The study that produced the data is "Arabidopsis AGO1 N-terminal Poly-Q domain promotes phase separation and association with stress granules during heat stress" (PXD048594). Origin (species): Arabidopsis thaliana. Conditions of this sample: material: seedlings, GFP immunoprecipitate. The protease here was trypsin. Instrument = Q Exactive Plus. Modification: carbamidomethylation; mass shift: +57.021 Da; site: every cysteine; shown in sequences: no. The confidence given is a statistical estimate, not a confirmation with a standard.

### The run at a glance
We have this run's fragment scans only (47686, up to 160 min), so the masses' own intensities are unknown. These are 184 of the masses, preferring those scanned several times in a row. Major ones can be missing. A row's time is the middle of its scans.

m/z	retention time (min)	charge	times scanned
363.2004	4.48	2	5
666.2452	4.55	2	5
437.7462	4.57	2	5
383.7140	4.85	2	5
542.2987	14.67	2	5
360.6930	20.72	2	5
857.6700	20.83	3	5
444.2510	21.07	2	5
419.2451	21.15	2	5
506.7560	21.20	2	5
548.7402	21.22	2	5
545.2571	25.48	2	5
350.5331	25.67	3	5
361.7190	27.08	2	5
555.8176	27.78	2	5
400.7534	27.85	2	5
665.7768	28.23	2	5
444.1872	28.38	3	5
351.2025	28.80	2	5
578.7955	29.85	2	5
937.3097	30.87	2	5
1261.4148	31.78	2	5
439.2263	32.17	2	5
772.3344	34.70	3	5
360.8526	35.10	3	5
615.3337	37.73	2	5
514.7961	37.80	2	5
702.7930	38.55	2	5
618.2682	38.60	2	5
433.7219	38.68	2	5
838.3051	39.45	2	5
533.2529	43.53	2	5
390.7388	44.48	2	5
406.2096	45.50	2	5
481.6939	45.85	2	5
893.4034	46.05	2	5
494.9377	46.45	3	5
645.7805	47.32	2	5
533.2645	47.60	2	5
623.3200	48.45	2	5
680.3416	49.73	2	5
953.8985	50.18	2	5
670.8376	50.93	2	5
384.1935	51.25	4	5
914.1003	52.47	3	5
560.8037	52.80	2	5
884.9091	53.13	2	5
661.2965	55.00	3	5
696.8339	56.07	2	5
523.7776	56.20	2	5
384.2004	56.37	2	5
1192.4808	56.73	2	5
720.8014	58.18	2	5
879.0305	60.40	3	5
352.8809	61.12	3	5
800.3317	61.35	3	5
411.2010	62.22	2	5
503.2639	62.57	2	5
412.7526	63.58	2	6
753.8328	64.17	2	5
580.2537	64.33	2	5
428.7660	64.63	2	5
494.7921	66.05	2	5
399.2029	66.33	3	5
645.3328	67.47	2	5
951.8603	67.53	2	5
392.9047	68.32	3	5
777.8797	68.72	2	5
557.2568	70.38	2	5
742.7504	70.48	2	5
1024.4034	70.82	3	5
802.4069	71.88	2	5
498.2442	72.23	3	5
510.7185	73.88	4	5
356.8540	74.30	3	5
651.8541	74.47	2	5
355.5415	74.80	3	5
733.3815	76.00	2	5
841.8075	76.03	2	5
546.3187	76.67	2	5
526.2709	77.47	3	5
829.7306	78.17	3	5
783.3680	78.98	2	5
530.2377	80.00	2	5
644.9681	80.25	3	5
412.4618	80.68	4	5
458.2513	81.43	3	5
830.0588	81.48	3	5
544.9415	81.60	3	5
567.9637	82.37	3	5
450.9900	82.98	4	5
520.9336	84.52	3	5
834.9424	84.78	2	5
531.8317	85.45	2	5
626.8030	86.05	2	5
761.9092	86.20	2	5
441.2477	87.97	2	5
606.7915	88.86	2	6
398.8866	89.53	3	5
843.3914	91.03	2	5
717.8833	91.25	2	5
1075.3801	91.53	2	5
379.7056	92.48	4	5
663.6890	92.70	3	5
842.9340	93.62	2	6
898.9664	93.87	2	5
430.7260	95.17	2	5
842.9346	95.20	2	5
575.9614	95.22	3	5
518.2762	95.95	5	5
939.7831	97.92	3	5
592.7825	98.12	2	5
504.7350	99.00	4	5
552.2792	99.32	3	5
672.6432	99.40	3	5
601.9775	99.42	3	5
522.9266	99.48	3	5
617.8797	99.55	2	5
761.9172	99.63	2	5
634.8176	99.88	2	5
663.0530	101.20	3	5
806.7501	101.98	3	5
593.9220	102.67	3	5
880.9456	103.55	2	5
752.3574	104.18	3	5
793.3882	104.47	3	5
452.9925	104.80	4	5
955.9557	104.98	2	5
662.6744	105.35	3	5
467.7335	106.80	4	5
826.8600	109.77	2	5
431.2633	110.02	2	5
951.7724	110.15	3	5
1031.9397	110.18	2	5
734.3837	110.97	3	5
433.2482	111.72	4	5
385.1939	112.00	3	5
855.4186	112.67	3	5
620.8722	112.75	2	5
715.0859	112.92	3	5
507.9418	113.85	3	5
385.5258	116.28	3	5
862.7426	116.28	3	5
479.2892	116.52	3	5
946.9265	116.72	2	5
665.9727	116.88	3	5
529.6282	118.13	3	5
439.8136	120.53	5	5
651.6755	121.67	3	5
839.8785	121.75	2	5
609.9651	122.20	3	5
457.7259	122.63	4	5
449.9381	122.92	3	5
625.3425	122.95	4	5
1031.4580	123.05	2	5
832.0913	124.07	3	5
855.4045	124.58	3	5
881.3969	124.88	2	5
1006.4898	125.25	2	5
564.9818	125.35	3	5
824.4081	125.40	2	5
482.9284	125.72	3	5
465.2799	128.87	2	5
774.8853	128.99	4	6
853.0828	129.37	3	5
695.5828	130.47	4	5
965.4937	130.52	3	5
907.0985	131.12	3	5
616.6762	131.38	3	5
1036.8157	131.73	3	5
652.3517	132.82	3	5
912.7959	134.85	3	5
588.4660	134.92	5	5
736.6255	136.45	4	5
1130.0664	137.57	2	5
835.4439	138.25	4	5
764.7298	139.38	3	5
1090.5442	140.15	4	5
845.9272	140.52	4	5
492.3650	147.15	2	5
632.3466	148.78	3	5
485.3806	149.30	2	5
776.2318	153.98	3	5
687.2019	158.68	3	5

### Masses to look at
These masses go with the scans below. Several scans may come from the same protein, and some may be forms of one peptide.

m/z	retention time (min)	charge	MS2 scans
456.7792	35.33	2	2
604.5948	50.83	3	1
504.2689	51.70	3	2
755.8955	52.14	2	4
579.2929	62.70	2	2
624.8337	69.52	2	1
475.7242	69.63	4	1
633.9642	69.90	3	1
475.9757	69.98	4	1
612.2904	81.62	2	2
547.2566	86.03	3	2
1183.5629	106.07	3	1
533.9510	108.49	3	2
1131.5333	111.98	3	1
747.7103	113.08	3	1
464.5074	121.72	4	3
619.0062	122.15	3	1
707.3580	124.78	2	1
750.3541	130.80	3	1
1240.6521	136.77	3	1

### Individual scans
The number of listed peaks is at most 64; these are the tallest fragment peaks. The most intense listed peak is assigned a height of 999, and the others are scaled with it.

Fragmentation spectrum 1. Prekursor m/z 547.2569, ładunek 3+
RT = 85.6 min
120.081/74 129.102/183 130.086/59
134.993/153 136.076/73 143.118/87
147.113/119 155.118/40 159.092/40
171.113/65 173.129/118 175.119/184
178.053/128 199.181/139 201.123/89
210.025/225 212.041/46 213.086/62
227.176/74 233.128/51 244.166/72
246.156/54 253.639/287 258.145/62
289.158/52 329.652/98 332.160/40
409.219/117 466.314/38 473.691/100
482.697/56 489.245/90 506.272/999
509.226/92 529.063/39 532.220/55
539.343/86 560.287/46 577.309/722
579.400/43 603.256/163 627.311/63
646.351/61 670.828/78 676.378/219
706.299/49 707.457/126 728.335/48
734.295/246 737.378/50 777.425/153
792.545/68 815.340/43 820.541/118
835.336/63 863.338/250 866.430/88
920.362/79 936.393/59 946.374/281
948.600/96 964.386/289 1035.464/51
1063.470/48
Fragment assignments:
136.076,imm Y
143.118,int(VA-CO)
171.113,int(VA)
173.129,int(TV-CO)
175.119,y1
201.123,int(TV)
246.156,y2
253.639,y4^2+
289.158,y5^2+
332.160,int(APY)
409.219,y3
473.691,b8-H2O^2+
482.697,b8^2+
489.245,y4-NH3
506.272,y4
532.220,b4
560.287,y5-NH3
577.309,y5
603.256,b5
676.378,y6
706.299,a6
734.295,b6
777.425,y7
863.338,b7
936.393,a8
946.374,b8-H2O
964.386,b8
Rank 1: MERDAMETVAPYAR
ID confidence: secure
Protein: Peroxygenase 2 (PXG2, Q9FLN9)

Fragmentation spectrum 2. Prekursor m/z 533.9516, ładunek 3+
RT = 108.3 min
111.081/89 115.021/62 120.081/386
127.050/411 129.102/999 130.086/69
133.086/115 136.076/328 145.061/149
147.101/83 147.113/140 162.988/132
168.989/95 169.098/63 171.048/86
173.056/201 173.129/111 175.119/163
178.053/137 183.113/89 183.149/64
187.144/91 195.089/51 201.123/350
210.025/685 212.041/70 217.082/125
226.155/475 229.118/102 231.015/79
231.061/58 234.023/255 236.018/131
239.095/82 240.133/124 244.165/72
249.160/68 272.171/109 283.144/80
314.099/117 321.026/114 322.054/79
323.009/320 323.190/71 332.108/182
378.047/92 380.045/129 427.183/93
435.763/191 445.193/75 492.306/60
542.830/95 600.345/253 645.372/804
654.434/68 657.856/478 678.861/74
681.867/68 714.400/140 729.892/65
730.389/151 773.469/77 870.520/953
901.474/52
Fragment assignments:
136.076,imm Y
145.061,a2
173.056,b2
175.119,y1
272.171,y2
314.099,int(DDT-H2O)
323.190,y5^2+
332.108,int(DDT)
435.763,y7^2+
445.193,int(LDDT)
492.306,y8^2+
542.830,y9^2+
600.345,y10^2+
645.372,y5
657.856,y11^2+
714.400,y12^2+
773.469,y6
870.520,y7
Rank 1: GDLDDTLPKPYLPR
ID confidence: secure
Protein: Peroxygenase 2 (PXG2, Q9FLN9)

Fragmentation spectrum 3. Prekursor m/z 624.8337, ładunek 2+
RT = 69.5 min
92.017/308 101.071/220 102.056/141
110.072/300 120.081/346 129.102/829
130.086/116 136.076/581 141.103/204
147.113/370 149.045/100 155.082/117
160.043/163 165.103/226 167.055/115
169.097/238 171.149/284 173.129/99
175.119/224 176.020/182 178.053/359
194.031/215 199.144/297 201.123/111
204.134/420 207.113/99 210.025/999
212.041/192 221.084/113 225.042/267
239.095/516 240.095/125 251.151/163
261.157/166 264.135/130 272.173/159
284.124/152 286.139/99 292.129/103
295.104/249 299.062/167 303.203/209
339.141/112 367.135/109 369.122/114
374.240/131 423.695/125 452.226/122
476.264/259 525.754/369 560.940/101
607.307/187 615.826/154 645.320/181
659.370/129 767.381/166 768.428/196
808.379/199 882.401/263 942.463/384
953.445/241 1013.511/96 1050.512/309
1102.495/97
Fragment assignments:
101.071,a1
102.056,imm E
129.102,y1-H2O
130.086,y1-NH3
136.076,imm Y
147.113,y1
261.157,y2
264.135,a2
292.129,b2
374.240,y3
615.826,prec-H2O^2+
659.370,y6
Rank 1: QYAQVGEVINK
ID confidence: probable
Protein: 3-methyl-2-oxobutanoate hydroxymethyltransferase 2, mitochondrial (KPHMT2, Q9M315)

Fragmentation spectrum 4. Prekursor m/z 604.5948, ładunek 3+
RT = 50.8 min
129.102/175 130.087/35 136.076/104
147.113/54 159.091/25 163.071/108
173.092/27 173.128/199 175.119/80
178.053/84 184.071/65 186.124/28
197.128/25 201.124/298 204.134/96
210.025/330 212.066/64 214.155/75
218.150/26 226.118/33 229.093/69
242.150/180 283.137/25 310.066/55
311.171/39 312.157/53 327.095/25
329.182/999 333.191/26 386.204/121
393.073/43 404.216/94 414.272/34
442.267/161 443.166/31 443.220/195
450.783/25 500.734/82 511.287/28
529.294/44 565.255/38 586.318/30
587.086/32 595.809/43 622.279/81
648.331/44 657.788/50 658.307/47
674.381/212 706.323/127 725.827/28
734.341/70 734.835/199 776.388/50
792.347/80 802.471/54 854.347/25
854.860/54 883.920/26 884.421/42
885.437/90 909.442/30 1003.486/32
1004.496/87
Fragment assignments:
136.076,imm Y
175.119,y1
212.066,b2-NH3
226.118,int(GPA)
229.093,b2
327.095,b3-NH3
443.220,y8^2+
500.734,y9^2+
565.255,y10^2+
622.279,y11^2+
657.788,y12^2+
706.323,y13^2+
725.827,y14-H2O^2+
734.835,y14^2+
792.347,y15^2+
885.437,y8
Rank 1: NNDGPANEN(+0.98)GYGGGYRR
ID confidence: secure
Protein: RGG repeats nuclear RNA binding protein B (RGGB, O23593)

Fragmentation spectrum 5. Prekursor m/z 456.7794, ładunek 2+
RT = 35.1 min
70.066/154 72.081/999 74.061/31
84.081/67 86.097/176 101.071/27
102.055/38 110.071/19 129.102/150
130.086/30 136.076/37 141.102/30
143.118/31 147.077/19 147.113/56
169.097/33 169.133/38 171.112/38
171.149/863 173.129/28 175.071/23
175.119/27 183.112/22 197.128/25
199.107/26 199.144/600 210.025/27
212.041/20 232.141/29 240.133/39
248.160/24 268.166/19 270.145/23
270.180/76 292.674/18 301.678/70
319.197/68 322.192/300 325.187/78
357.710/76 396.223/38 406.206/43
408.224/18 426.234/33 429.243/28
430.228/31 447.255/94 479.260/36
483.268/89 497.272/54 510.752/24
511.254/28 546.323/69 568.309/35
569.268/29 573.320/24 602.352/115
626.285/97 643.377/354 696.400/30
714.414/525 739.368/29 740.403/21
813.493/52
Fragment assignments:
70.066,imm P
72.081,imm V
74.061,imm T
84.081,imm K-NH3
101.071,imm Q
129.102,y1-H2O
130.086,y1-NH3
141.102,int(AP-CO)
143.118,int(VA-CO)
147.113,y1
169.097,int(AP)
169.133,int(PV-CO)
171.112,int(VA)
171.149,a2
197.128,int(PV)
199.144,b2
268.166,int(VAP)
270.180,b3
319.197,y3
322.192,y6^2+
325.187,int(PVQ)
357.710,y7^2+
396.223,int(APVQ)
426.234,int(PVQT)
429.243,y4-H2O
430.228,y4-NH3
447.255,y4
497.272,int(PVQTA)
546.323,y5
643.377,y6
696.400,y7-H2O
714.414,y7
Rank 1: VVAPVQTAK
ID confidence: secure
Protein: RGG repeats nuclear RNA binding protein B (RGGB, O23593)

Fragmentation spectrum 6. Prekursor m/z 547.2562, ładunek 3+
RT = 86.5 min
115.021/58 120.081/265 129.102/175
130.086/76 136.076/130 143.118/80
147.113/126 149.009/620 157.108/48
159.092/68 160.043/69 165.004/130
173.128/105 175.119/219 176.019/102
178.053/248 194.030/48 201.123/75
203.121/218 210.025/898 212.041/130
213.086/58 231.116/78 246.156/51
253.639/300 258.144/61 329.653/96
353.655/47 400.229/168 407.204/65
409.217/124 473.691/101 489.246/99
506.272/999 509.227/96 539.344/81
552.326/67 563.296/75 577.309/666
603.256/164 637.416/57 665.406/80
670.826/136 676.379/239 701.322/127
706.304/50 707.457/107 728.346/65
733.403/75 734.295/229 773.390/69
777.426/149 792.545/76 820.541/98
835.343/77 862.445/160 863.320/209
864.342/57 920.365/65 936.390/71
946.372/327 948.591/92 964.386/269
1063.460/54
The same precursor as scan 1. The peaks in common include that scan's y1, y2, y3, y4, y4^2+, y5, y6 and y7.
Fragment assignments:
136.076,imm Y
157.108,y1-H2O
173.128,int(TV-CO)
175.119,y1
201.123,int(TV)
246.156,y2
253.639,y4^2+
409.217,y3
473.691,b8-H2O^2+
489.246,y4-NH3
506.272,y4
577.309,y5
603.256,b5
676.379,y6
706.304,a6
734.295,b6
777.426,y7
936.390,a8
946.372,b8-H2O
964.386,b8
1063.460,b9
Rank 1: MERDAMETVAPYAR
ID confidence: secure
Protein: Peroxygenase 2 (PXG2, Q9FLN9)

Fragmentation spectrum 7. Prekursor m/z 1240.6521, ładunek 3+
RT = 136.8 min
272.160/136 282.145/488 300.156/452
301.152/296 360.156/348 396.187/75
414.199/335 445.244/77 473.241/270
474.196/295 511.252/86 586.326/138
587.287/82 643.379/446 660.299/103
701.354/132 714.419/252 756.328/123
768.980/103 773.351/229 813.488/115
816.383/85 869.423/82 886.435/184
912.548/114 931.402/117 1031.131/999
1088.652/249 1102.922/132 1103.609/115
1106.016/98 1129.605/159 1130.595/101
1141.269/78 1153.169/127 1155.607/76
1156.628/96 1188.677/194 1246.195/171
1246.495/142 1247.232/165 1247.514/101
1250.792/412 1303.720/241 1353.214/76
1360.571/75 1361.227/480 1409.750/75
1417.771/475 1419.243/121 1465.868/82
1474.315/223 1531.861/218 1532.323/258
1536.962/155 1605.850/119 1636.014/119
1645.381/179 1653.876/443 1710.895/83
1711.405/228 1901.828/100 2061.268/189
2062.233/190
Fragment assignments:
272.160,a3
282.145,b3-H2O
300.156,b3
301.152,int(SVN)
360.156,int(PFD)
396.187,b4-H2O
414.199,b4
473.241,int(PFDL)
511.252,b5
586.326,int(PFDLL)
643.379,y6
701.354,int(PFDLLD)
714.419,y7
756.328,b7-NH3
768.980,y15^2+
773.351,b7
813.488,y8
869.423,b8-NH3
886.435,b8
912.548,y9
1031.131,y20^2+
1088.652,y21^2+
1153.169,y22^2+
1188.677,y23^2+
1246.195,y24^2+
1250.792,y12
1303.720,y25^2+
1361.227,y26^2+
1417.771,y27^2+
1474.315,y28^2+
1536.962,y15
1636.014,y16
1645.381,y31-NH3^2+
1653.876,y31^2+
1710.895,y32^2+
1711.405,y32^2+ isotope
2061.268,y20
Rank 1: (+42.01)-ASVNPFDLLDDDAEDPSQIVASKPLKVVAPVQTAK
ID confidence: secure
Protein: RGG repeats nuclear RNA binding protein B (RGGB, O23593)

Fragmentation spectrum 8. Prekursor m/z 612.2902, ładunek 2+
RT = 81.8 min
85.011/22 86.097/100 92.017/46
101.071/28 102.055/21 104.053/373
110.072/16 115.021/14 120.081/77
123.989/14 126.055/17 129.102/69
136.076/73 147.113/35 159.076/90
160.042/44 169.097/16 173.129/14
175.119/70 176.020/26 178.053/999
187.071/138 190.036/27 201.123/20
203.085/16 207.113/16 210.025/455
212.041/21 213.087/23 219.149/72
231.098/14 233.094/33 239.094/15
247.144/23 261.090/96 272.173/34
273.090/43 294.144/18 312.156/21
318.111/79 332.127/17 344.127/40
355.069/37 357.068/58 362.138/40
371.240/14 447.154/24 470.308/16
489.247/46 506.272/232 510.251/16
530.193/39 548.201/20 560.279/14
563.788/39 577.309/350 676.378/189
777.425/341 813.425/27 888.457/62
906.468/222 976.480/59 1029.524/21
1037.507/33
Compared with scan 6, the neutral mass is about 416.18 Da lighter. The peaks in common include scan 6's y1, y4, y5, y6 and y7. Shifted by that mass: that scan's b5 to 187.071 (b2 here), b6 to 318.111 (b3 here), b8 to 548.201 (b5 here).
Fragment assignments:
102.055,imm E
104.053,imm M
136.076,imm Y
159.076,a2
169.097,int(AP)
173.129,int(TV-CO)
175.119,y1
187.071,b2
201.123,int(TV)
203.085,int(AM)
213.087,int(ET-H2O)
231.098,int(ET)
233.094,int(ME-CO)
261.090,int(ME)
318.111,b3
332.127,int(AME)
344.127,int(MET-H2O)
362.138,int(MET)
447.154,b4
489.247,y4-NH3
506.272,y4
510.251,y9-H2O^2+
530.193,b5-H2O
548.201,b5
560.279,y5-NH3
577.309,y5
676.378,y6
777.425,y7
888.457,y8-H2O
906.468,y8
1037.507,y9
Rank 1: DAMETVAPYAR
ID confidence: secure
Protein: Peroxygenase 2 (PXG2, Q9FLN9)
Further peaks fit a co-eluting peptide: FVYNNDVVPR, 2+, precursor 611.81. Ions: b2 247.144, y2 272.173, y3 371.240, y4 470.308, y7 813.425, y8 976.480

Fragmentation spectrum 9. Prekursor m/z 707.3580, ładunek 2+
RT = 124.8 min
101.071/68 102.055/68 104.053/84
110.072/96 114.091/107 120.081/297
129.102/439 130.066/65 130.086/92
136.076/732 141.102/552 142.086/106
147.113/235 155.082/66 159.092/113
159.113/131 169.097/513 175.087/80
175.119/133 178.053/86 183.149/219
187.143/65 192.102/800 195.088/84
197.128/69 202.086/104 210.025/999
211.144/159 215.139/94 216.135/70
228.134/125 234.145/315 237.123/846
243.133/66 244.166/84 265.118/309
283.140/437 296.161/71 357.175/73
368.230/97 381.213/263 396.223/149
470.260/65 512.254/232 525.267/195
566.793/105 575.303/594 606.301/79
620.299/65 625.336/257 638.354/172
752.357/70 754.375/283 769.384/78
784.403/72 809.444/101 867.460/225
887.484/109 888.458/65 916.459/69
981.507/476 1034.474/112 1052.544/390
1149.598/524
Fragment assignments:
102.055,imm E
104.053,imm M
120.081,imm F
129.102,y1-H2O
130.086,y1-NH3
136.076,imm Y
141.102,int(PA-CO)
147.113,y1
169.097,int(PA)
215.139,int(LE-CO)
216.135,y2-H2O
228.134,int(NL)
234.145,y2
237.123,a2
243.133,int(LE)
265.118,b2
283.140,int(PAN)
357.175,int(NLE)
381.213,y3
396.223,int(PANL)
470.260,int(NLEL)
512.254,y4
525.267,int(PANLE)
566.793,y10-NH3^2+
575.303,y10^2+
625.336,y5
638.354,int(PANLEL)
754.375,y6
867.460,y7
981.507,y8
1052.544,y9
1149.598,y10
Rank 1: YTPANLELMFSK
ID confidence: secure
Protein: Peroxygenase 2 (PXG2, Q9FLN9)

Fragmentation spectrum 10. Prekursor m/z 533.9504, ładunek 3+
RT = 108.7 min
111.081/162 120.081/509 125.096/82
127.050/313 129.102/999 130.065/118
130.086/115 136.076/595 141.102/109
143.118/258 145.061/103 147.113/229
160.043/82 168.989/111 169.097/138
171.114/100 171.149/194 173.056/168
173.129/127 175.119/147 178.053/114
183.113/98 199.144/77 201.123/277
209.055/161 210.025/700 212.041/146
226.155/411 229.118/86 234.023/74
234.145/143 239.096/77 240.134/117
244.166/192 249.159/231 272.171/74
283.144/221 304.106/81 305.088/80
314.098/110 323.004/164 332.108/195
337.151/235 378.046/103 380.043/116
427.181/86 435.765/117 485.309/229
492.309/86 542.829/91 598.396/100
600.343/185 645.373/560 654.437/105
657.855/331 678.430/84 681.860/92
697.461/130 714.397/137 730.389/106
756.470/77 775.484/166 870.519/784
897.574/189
Same precursor as scan 2 and at about the same time. The peaks in common include that scan's y5, y7, y7^2+, y8^2+, y9^2+, y10^2+, y11^2+ and y12^2+.
Fragment assignments:
136.076,imm Y
145.061,a2
173.056,b2
175.119,y1
272.171,y2
314.098,int(DDT-H2O)
332.108,int(DDT)
435.765,y7^2+
492.309,y8^2+
542.829,y9^2+
600.343,y10^2+
645.373,y5
657.855,y11^2+
714.397,y12^2+
870.519,y7
Rank 1: GDLDDTLPKPYLPR
ID confidence: secure
Protein: Peroxygenase 2 (PXG2, Q9FLN9)
Further peaks fit a co-eluting peptide: AVSLVLPQLK, 2+, precursor 534.35. Ions: y1 147.113, b2 171.114, y4 485.309, y5 598.396, y6 697.461, y8 897.574

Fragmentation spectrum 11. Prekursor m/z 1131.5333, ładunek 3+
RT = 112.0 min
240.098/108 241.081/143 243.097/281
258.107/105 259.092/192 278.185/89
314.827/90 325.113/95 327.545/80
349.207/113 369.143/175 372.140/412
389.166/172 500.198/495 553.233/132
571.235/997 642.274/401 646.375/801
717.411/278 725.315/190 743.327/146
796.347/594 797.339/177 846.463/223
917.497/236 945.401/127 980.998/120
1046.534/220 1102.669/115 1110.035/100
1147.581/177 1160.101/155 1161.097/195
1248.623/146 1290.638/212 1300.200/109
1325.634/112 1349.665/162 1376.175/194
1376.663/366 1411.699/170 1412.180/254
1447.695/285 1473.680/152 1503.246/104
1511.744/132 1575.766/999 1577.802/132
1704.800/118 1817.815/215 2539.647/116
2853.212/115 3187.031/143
Fragment assignments:
240.098,int(EQ-H2O)
241.081,int(EE-H2O)
243.097,b2
258.107,int(EQ)
259.092,int(EE)
349.207,y3
372.140,b3
389.166,int(ETSA)
500.198,b4
553.233,b5-H2O
571.235,b5
642.274,b6
646.375,y6
717.411,y7
725.315,b7-H2O
743.327,b7
796.347,b8-H2O
797.339,b8-NH3
846.463,y8
917.497,y9
945.401,b9
980.998,y18^2+
1046.534,y10
1147.581,y11
1160.101,y22^2+
1248.623,y12
1325.634,y25^2+
1349.665,y13
1376.175,y26^2+
1411.699,y27^2+
1575.766,y15
1817.815,b17
Rank 1: (+42.01)-AEEQAATAMETSAVEKQPETTTEAEAPSLTTK
ID confidence: secure
Protein: AT3G11930 protein (At3g11930, B9DG73)

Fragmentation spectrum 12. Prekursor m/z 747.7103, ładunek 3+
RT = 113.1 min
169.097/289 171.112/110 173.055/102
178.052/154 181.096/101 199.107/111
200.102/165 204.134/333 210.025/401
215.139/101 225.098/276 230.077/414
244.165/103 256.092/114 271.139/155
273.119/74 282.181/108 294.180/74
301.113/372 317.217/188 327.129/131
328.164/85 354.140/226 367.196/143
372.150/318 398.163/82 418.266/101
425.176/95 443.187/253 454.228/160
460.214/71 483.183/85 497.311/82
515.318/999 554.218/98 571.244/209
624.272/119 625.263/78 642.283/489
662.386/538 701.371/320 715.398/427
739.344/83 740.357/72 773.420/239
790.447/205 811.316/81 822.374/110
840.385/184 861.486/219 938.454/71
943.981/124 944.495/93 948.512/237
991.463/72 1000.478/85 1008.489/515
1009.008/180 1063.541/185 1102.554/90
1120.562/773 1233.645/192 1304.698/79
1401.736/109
Fragment assignments:
169.097,int(AP)
171.112,int(IG)
173.055,b2
181.096,int(PT-H2O)
199.107,int(PT)
200.102,int(AQ)
204.134,y2
215.139,int(TL)
230.077,b3
271.139,int(AAQ)
273.119,a4
282.181,int(PAI)
301.113,b4
317.217,y3
354.140,b5-H2O
367.196,int(APTP)
372.150,b5
418.266,y4
425.176,b6-H2O
443.187,b6
454.228,int(PAIGD)
497.311,y5-H2O
515.318,y5
554.218,b7-NH3
571.244,b7
624.272,b8-H2O
625.263,b8-NH3
642.283,b8
662.386,y6
701.371,y14^2+
773.420,y7-NH3
790.447,y7
822.374,b10-H2O
840.385,b10
861.486,y8
948.512,y9
1063.541,y10
1102.554,y11-H2O
1120.562,y11
1233.645,y12
1401.736,y14
Rank 1: DGGAAAQAPTPAIGDSAQFPTLGK
ID confidence: secure
Protein: RGG repeats nuclear RNA binding protein B (RGGB, O23593)

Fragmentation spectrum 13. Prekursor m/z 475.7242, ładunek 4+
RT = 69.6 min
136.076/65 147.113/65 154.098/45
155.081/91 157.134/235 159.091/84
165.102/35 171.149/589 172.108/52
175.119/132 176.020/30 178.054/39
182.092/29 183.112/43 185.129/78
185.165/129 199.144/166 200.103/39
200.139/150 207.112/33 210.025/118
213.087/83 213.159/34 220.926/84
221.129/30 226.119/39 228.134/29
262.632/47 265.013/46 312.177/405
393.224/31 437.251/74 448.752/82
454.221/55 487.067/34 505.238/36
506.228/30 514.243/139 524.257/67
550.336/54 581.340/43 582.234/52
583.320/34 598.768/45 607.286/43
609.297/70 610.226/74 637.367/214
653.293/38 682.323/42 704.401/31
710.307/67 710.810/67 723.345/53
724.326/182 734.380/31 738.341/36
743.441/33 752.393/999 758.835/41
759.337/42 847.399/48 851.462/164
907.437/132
Fragment assignments:
157.134,a2
175.119,y1
185.129,b2
262.632,y4^2+
312.177,y2
454.221,y8^2+
506.228,y13^3+
514.243,y9-NH3^2+
524.257,y4
610.226,int(PDMEH)
682.323,y6
710.307,y12^2+
710.810,y12^2+ isotope
758.835,y13^2+
759.337,y13^2+ isotope
907.437,y8
Rank 1: ALQAPDMEHPQGTPDHR
ID confidence: secure
Protein: Peroxygenase 2 (PXG2, Q9FLN9)

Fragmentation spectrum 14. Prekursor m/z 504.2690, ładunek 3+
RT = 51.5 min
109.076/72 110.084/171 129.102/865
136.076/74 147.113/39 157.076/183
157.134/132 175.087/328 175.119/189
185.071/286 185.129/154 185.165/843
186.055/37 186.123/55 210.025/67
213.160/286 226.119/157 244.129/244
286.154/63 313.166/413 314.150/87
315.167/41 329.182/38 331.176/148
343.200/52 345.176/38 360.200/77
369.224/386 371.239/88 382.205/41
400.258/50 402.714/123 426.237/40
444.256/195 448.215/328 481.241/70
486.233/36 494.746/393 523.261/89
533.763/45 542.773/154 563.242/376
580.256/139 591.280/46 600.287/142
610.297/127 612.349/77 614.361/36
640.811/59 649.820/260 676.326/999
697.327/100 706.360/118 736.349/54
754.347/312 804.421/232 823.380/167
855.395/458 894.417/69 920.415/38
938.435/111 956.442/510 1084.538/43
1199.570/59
Fragment assignments:
136.076,imm Y
175.119,y1
185.165,a2
213.160,b2
343.200,int(VDK)
345.176,int(DKT)
360.200,y3
523.261,y4
533.763,y10-H2O^2+
542.773,y10^2+
591.280,y11-H2O^2+
600.287,y11^2+
610.297,y5
640.811,y12-H2O^2+
649.820,y12^2+
697.327,y6
706.360,y13^2+
754.347,y7
855.395,y8
938.435,y9-H2O
956.442,y9
1084.538,y10
1199.570,y11
Rank 1: VLVDKTTGSSYNAR
ID confidence: secure
Protein: Protein EXORDIUM-like 2 (EXL2, Q9FE06)

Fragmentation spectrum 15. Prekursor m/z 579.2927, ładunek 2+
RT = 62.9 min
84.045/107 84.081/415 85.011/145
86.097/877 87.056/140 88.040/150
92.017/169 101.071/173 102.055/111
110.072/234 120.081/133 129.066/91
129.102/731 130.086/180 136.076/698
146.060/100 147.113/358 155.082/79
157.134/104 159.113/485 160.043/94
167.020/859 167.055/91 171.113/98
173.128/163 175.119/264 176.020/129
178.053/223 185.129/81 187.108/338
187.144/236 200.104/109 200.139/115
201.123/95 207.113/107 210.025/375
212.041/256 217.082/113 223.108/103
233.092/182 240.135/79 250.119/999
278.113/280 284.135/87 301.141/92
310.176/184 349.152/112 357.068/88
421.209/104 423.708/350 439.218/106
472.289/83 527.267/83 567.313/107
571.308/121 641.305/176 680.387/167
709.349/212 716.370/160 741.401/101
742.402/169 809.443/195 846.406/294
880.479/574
Fragment assignments:
84.045,imm E-H2O
84.081,imm K-NH3
86.097,imm L/I
87.056,a1
102.055,imm E
129.102,y1-H2O
130.086,y1-NH3
136.076,imm Y
147.113,y1
250.119,a2
278.113,b2
310.176,y2
349.152,b3
421.209,y3-H2O
439.218,y3
567.313,y4
809.443,y6
880.479,y7
Rank 1: NYAEIKEYK
ID confidence: secure
Protein: Peroxygenase 2 (PXG2, Q9FLN9)

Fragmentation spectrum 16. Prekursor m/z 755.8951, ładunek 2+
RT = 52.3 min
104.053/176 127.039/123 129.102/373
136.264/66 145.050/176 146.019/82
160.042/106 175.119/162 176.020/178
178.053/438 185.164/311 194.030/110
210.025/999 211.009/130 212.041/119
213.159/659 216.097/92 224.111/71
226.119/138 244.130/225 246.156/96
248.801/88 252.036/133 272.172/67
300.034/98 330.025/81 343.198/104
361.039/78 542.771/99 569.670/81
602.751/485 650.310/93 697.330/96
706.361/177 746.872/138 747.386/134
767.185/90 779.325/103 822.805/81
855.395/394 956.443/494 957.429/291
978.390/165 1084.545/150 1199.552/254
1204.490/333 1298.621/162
Same neutral mass as scan 14, at another charge. The peaks in common include that scan's y1, y6, y8, y9, y10, y10^2+, y11 and y13^2+.
Fragment assignments:
175.119,y1
185.164,a2
213.159,b2
246.156,y2
343.198,int(VDK)
542.771,y10^2+
697.330,y6
706.361,y13^2+
747.386,prec-NH3^2+
855.395,y8
956.443,y9
1084.545,y10
1199.552,y11
1298.621,y12
Rank 1: VLVDKTTGSSYNAR
ID confidence: secure
Protein: Protein EXORDIUM-like 2 (EXL2, Q9FE06)

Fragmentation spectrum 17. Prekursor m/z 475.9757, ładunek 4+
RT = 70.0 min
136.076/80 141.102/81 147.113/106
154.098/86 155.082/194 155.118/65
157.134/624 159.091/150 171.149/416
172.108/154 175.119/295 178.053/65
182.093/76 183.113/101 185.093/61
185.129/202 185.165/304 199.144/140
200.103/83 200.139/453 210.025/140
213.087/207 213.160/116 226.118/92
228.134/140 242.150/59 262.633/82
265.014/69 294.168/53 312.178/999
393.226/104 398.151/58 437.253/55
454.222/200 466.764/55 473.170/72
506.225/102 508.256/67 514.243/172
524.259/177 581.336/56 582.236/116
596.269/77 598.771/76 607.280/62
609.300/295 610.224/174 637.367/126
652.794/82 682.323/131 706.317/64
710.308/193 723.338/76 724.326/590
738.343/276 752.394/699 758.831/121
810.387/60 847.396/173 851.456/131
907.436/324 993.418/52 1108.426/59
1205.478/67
Fragment assignments:
157.134,a2
175.119,y1
185.129,b2
262.633,y4^2+
294.168,y2-H2O
312.178,y2
398.151,int(MEH)
454.222,y8^2+
473.170,int(PDME)
506.225,y13^3+
514.243,y9-NH3^2+
524.259,y4
596.269,int(PQGTPD)
652.794,y11^2+
682.323,y6
710.308,y12^2+
758.831,y13^2+
810.387,y7
907.436,y8
Rank 1: ALQAPDMEHPQGTPDHR isolated at M+1
ID confidence: secure
Protein: Peroxygenase 2 (PXG2, Q9FLN9)

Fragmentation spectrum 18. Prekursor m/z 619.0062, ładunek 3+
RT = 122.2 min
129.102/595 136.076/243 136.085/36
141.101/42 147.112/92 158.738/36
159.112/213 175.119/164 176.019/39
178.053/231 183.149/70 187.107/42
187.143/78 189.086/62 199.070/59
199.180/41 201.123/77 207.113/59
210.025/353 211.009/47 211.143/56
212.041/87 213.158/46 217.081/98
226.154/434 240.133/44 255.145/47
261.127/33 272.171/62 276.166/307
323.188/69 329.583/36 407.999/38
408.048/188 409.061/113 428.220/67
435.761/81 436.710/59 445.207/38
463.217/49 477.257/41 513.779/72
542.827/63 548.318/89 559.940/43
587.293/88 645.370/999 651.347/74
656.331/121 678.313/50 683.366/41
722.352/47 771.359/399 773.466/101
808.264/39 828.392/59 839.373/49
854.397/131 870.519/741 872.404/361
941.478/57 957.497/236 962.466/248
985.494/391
Against scan 2, this peptide measures about 255.16 Da heavier. Shared peaks include that scan's y1, y2, y5, y5^2+, y6, y7, y7^2+ and y9^2+. Shifted by that mass: scan 2's b2 to 428.220 (b4 here).
Fragment assignments:
136.076,imm Y
175.119,y1
183.149,int(LP-CO)
189.086,int(DT-CO)
199.070,int(DT-H2O)
211.143,int(LP)
217.081,int(DT)
226.154,int(PK)
255.145,y2-NH3
272.171,y2
323.188,y5^2+
428.220,b4
435.761,y7^2+
436.710,b8^2+
542.827,y9^2+
548.318,y4
645.370,y5
656.331,b6
771.359,b7
773.466,y6
854.397,b8-H2O
870.519,y7
872.404,b8
957.497,a9
985.494,b9
Rank 1: VRGDLDDTLPKPYLPR
ID confidence: secure
Protein: Peroxygenase 2 (PXG2, Q9FLN9)

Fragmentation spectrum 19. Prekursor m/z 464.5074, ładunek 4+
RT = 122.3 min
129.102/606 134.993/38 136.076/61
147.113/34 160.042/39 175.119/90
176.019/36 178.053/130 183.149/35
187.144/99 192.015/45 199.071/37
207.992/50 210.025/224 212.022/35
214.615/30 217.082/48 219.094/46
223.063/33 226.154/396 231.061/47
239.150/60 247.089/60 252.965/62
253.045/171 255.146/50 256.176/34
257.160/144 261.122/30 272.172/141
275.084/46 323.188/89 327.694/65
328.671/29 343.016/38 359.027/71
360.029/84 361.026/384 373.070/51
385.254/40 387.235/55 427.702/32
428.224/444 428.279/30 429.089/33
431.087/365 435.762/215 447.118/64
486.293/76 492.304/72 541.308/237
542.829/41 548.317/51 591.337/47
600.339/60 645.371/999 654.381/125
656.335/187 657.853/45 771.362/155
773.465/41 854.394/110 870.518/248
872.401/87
Same neutral mass as scan 18, in a different charge state and at about the same time. Shared peaks include that scan's y2, y4, y5, y5^2+, y6, y7, y7^2+ and y9^2+.
Fragment assignments:
136.076,imm Y
175.119,y1
199.071,int(DT-H2O)
214.615,b4^2+
217.082,int(DT)
226.154,int(PK)
231.061,int(DD)
239.150,b2-NH3
255.146,y2-NH3
256.176,b2
261.122,int(PY)
272.172,y2
323.188,y5^2+
328.671,b6^2+
385.254,y3
387.235,y6^2+
427.702,b8-H2O^2+
428.224,b4
435.762,y7^2+
492.304,y8^2+
541.308,b5
542.829,y9^2+
548.317,y4
591.337,y10-H2O^2+
600.339,y10^2+
645.371,y5
656.335,b6
657.853,y11^2+
771.362,b7
773.465,y6
854.394,b8-H2O
870.518,y7
872.401,b8
Rank 1: VRGDLDDTLPKPYLPR
ID confidence: secure
Protein: Peroxygenase 2 (PXG2, Q9FLN9)

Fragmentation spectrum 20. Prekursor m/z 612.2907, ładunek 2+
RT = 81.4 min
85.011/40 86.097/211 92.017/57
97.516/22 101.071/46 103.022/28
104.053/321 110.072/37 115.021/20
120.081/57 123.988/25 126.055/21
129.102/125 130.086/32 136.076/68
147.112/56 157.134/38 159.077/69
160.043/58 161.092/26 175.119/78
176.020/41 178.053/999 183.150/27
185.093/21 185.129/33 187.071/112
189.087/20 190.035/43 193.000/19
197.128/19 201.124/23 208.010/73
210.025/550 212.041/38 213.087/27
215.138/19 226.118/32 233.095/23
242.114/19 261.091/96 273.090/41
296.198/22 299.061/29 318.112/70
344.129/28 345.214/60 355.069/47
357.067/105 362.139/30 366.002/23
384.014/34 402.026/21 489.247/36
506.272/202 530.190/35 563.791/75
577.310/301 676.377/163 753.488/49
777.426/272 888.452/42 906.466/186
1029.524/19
The same precursor as scan 8 and at about the same time. Shared peaks include that scan's b2, b3, y1, y4, y5, y6, y7 and y8.
Fragment assignments:
104.053,imm M
136.076,imm Y
159.077,a2
175.119,y1
187.071,b2
318.112,b3
344.129,int(MET-H2O)
362.139,int(MET)
489.247,y4-NH3
506.272,y4
530.190,b5-H2O
577.310,y5
676.377,y6
777.426,y7
888.452,y8-H2O
906.466,y8
Rank 1: DAMETVAPYAR
ID confidence: secure
Protein: Peroxygenase 2 (PXG2, Q9FLN9)

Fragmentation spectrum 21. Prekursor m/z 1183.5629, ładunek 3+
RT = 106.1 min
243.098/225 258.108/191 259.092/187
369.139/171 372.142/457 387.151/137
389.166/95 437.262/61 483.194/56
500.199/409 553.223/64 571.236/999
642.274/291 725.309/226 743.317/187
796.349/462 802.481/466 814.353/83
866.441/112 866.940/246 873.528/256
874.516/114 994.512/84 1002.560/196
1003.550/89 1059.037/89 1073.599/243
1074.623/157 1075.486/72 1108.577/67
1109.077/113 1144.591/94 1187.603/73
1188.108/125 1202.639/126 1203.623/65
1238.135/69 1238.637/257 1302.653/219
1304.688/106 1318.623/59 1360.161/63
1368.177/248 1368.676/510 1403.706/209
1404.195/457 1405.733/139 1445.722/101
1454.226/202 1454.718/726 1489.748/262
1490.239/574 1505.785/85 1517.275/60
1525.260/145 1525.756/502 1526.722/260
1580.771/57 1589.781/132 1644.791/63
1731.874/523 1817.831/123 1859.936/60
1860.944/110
Compared with scan 11, this peptide measures about 156.09 Da heavier. Shared peaks include scan 11's b2, b3, b4, b5, b6, b7 and b17. Shifted by that mass: scan 11's y6 to 802.481 (y7 here), y8 to 1002.560 (y9 here), y9 to 1073.599 (y10 here), y10 to 1202.639 (y11 here), y13 to 1505.785 (y14 here).
Fragment assignments:
243.098,b2
258.108,int(EQ)
259.092,int(EE)
369.139,int(EEQ-H2O)
372.142,b3
387.151,int(EEQ)
389.166,int(ETSA)
437.262,y8^2+
500.199,b4
553.223,b5-H2O
571.236,b5
642.274,b6
725.309,b7-H2O
743.317,b7
796.349,b8-H2O
802.481,y7
814.353,b8
866.441,y16^2+
873.528,y8
994.512,y18^2+
1002.560,y9
1059.037,y19^2+
1073.599,y10
1108.577,y20^2+
1109.077,y20^2+ isotope
1187.603,y22^2+
1188.108,y22^2+ isotope
1202.639,y11
1238.135,y23^2+
1302.653,y24^2+
1368.177,y25^2+
1368.676,y25^2+ isotope
1403.706,y26^2+
1445.722,y27-NH3^2+
1454.226,y27^2+
1489.748,y28^2+
1490.239,y28^2+ isotope
1505.785,y14
1525.260,y29^2+
1525.756,y29^2+ isotope
1580.771,y30-NH3^2+
1644.791,y31-H2O^2+
1731.874,y16
1817.831,b17
1859.936,y17
1860.944,y17 isotope
Rank 1: (+42.01)-AEEQAATAMETSAVEKQPETTTEAEAPSLTTKR
ID confidence: secure
Protein: AT3G11930 protein (At3g11930, B9DG73)

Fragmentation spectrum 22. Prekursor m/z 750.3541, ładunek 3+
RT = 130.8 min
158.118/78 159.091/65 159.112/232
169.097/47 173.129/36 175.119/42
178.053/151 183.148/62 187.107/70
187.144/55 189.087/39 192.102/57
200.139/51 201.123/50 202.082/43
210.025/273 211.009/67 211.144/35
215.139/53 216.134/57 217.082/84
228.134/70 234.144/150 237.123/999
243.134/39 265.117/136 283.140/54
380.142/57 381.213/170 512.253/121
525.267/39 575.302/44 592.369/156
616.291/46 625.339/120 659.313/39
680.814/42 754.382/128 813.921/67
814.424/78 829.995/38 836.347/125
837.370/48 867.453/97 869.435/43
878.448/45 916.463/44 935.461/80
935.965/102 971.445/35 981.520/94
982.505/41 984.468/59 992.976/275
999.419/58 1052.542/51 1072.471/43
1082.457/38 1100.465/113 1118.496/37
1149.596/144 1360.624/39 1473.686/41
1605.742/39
Against scan 9, the neutral mass is about 835.34 Da heavier. Shared peaks include that scan's y4, y5, y6, y7, y8, y9, y10 and y10^2+. Shifted by that mass: scan 9's b2 to 1100.465 (b9 here).
Fragment assignments:
169.097,int(PA)
200.139,int(NL-CO)
215.139,int(LE-CO)
216.134,y2-H2O
228.134,int(NL)
234.144,y2
237.123,a2
243.134,int(LE)
265.117,b2
283.140,int(PAN)
380.142,b3
381.213,y3
512.253,y4
525.267,int(PANLE)
575.302,y10^2+
625.339,y5
754.382,y6
813.921,y14^2+
814.424,y14^2+ isotope
836.347,b7
867.453,y7
869.435,y15-H2O^2+
878.448,y15^2+
935.461,y16^2+
935.965,y16^2+ isotope
981.520,y8
984.468,y17-NH3^2+
992.976,y17^2+
999.419,b8
1052.542,y9
1072.471,a9
1082.457,b9-H2O
1100.465,b9
1149.596,y10
Rank 1: TYDNEGRYTPANLELMFSK
ID confidence: secure
Protein: Peroxygenase 2 (PXG2, Q9FLN9)

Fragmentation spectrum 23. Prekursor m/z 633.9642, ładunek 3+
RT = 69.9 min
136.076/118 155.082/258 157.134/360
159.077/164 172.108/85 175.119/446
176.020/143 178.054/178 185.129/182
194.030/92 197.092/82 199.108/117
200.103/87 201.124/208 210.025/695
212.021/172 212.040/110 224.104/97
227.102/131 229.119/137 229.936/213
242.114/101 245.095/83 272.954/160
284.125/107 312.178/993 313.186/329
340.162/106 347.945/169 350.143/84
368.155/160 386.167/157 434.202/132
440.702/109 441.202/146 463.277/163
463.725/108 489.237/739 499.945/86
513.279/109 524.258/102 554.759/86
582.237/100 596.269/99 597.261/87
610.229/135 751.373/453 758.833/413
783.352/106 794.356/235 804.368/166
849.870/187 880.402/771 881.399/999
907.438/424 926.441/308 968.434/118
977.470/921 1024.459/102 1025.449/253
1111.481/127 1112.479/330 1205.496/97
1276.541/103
The same neutral mass as scan 13, in a different charge state and at about the same time. Recurring here: that scan's b2, y1, y2, y4, y8 and y13^2+.
Fragment assignments:
157.134,a2
175.119,y1
185.129,b2
284.125,int(APD)
312.178,y2
313.186,b3
350.143,int(PDH)
524.258,y4
596.269,int(PQGTPD)
610.229,int(PDMEH)
758.833,y13^2+
794.356,y14^2+
849.870,y15-NH3^2+
907.438,y8
Rank 1: ALQAPDMEHPQGTPDHR
ID confidence: probable
Protein: Peroxygenase 2 (PXG2, Q9FLN9)
Further peaks fit a co-eluting peptide: GPSGSPWYGSDR, 2+, precursor 633.28. Ions: b2 155.082, b3 242.114, b5 386.167, y4 434.202, y5 597.261, y10 1111.481

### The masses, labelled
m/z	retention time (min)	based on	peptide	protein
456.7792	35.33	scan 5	VVAPVQTAK	RGGB
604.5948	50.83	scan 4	NNDGPANEN(+0.98)GYGGGYRR	RGGB
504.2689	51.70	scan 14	VLVDKTTGSSYNAR	EXL2
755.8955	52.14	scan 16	VLVDKTTGSSYNAR	EXL2
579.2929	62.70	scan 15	NYAEIKEYK	PXG2
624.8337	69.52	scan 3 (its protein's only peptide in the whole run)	QYAQVGEVINK	KPHMT2 (rests on one peptide)
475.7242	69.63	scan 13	ALQAPDMEHPQGTPDHR	PXG2
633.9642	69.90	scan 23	ALQAPDMEHPQGTPDHR	PXG2
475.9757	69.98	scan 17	ALQAPDMEHPQGTPDHR isolated at M+1	PXG2
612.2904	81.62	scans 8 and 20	DAMETVAPYAR	PXG2
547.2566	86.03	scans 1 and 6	MERDAMETVAPYAR	PXG2
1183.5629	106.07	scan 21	(+42.01)-AEEQAATAMETSAVEKQPETTTEAEAPSLTTKR	AT3G11930 protein (B9DG73)
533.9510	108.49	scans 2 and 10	GDLDDTLPKPYLPR	PXG2
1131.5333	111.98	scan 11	(+42.01)-AEEQAATAMETSAVEKQPETTTEAEAPSLTTK	AT3G11930 protein (B9DG73)
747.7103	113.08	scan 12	DGGAAAQAPTPAIGDSAQFPTLGK	RGGB
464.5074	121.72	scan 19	VRGDLDDTLPKPYLPR	PXG2
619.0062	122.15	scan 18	VRGDLDDTLPKPYLPR	PXG2
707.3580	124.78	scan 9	YTPANLELMFSK	PXG2
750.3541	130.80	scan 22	TYDNEGRYTPANLELMFSK	PXG2
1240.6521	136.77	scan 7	(+42.01)-ASVNPFDLLDDDAEDPSQIVASKPLKVVAPVQTAK	RGGB

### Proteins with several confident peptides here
- Scans 1, 2, 6, 8, 9, 10, 13, 15, 17, 18, 19, 20, 22 and 23: 8 peptides of Peroxygenase 2 (PXG2, Q9FLN9). These scans cover residues 7-20, 27-59, 143-161 and 232-240 of its 243 residues.
- Scans 4, 5, 7 and 12: 4 peptides of RGG repeats nuclear RNA binding protein B (RGGB, O23593). These scans cover residues 2-36, 84-100 and 337-360 of its 360 residues.
- Scans 11 and 21: 2 peptides of AT3G11930 protein (At3g11930, B9DG73). These scans cover residues 2-34 of its 226 residues.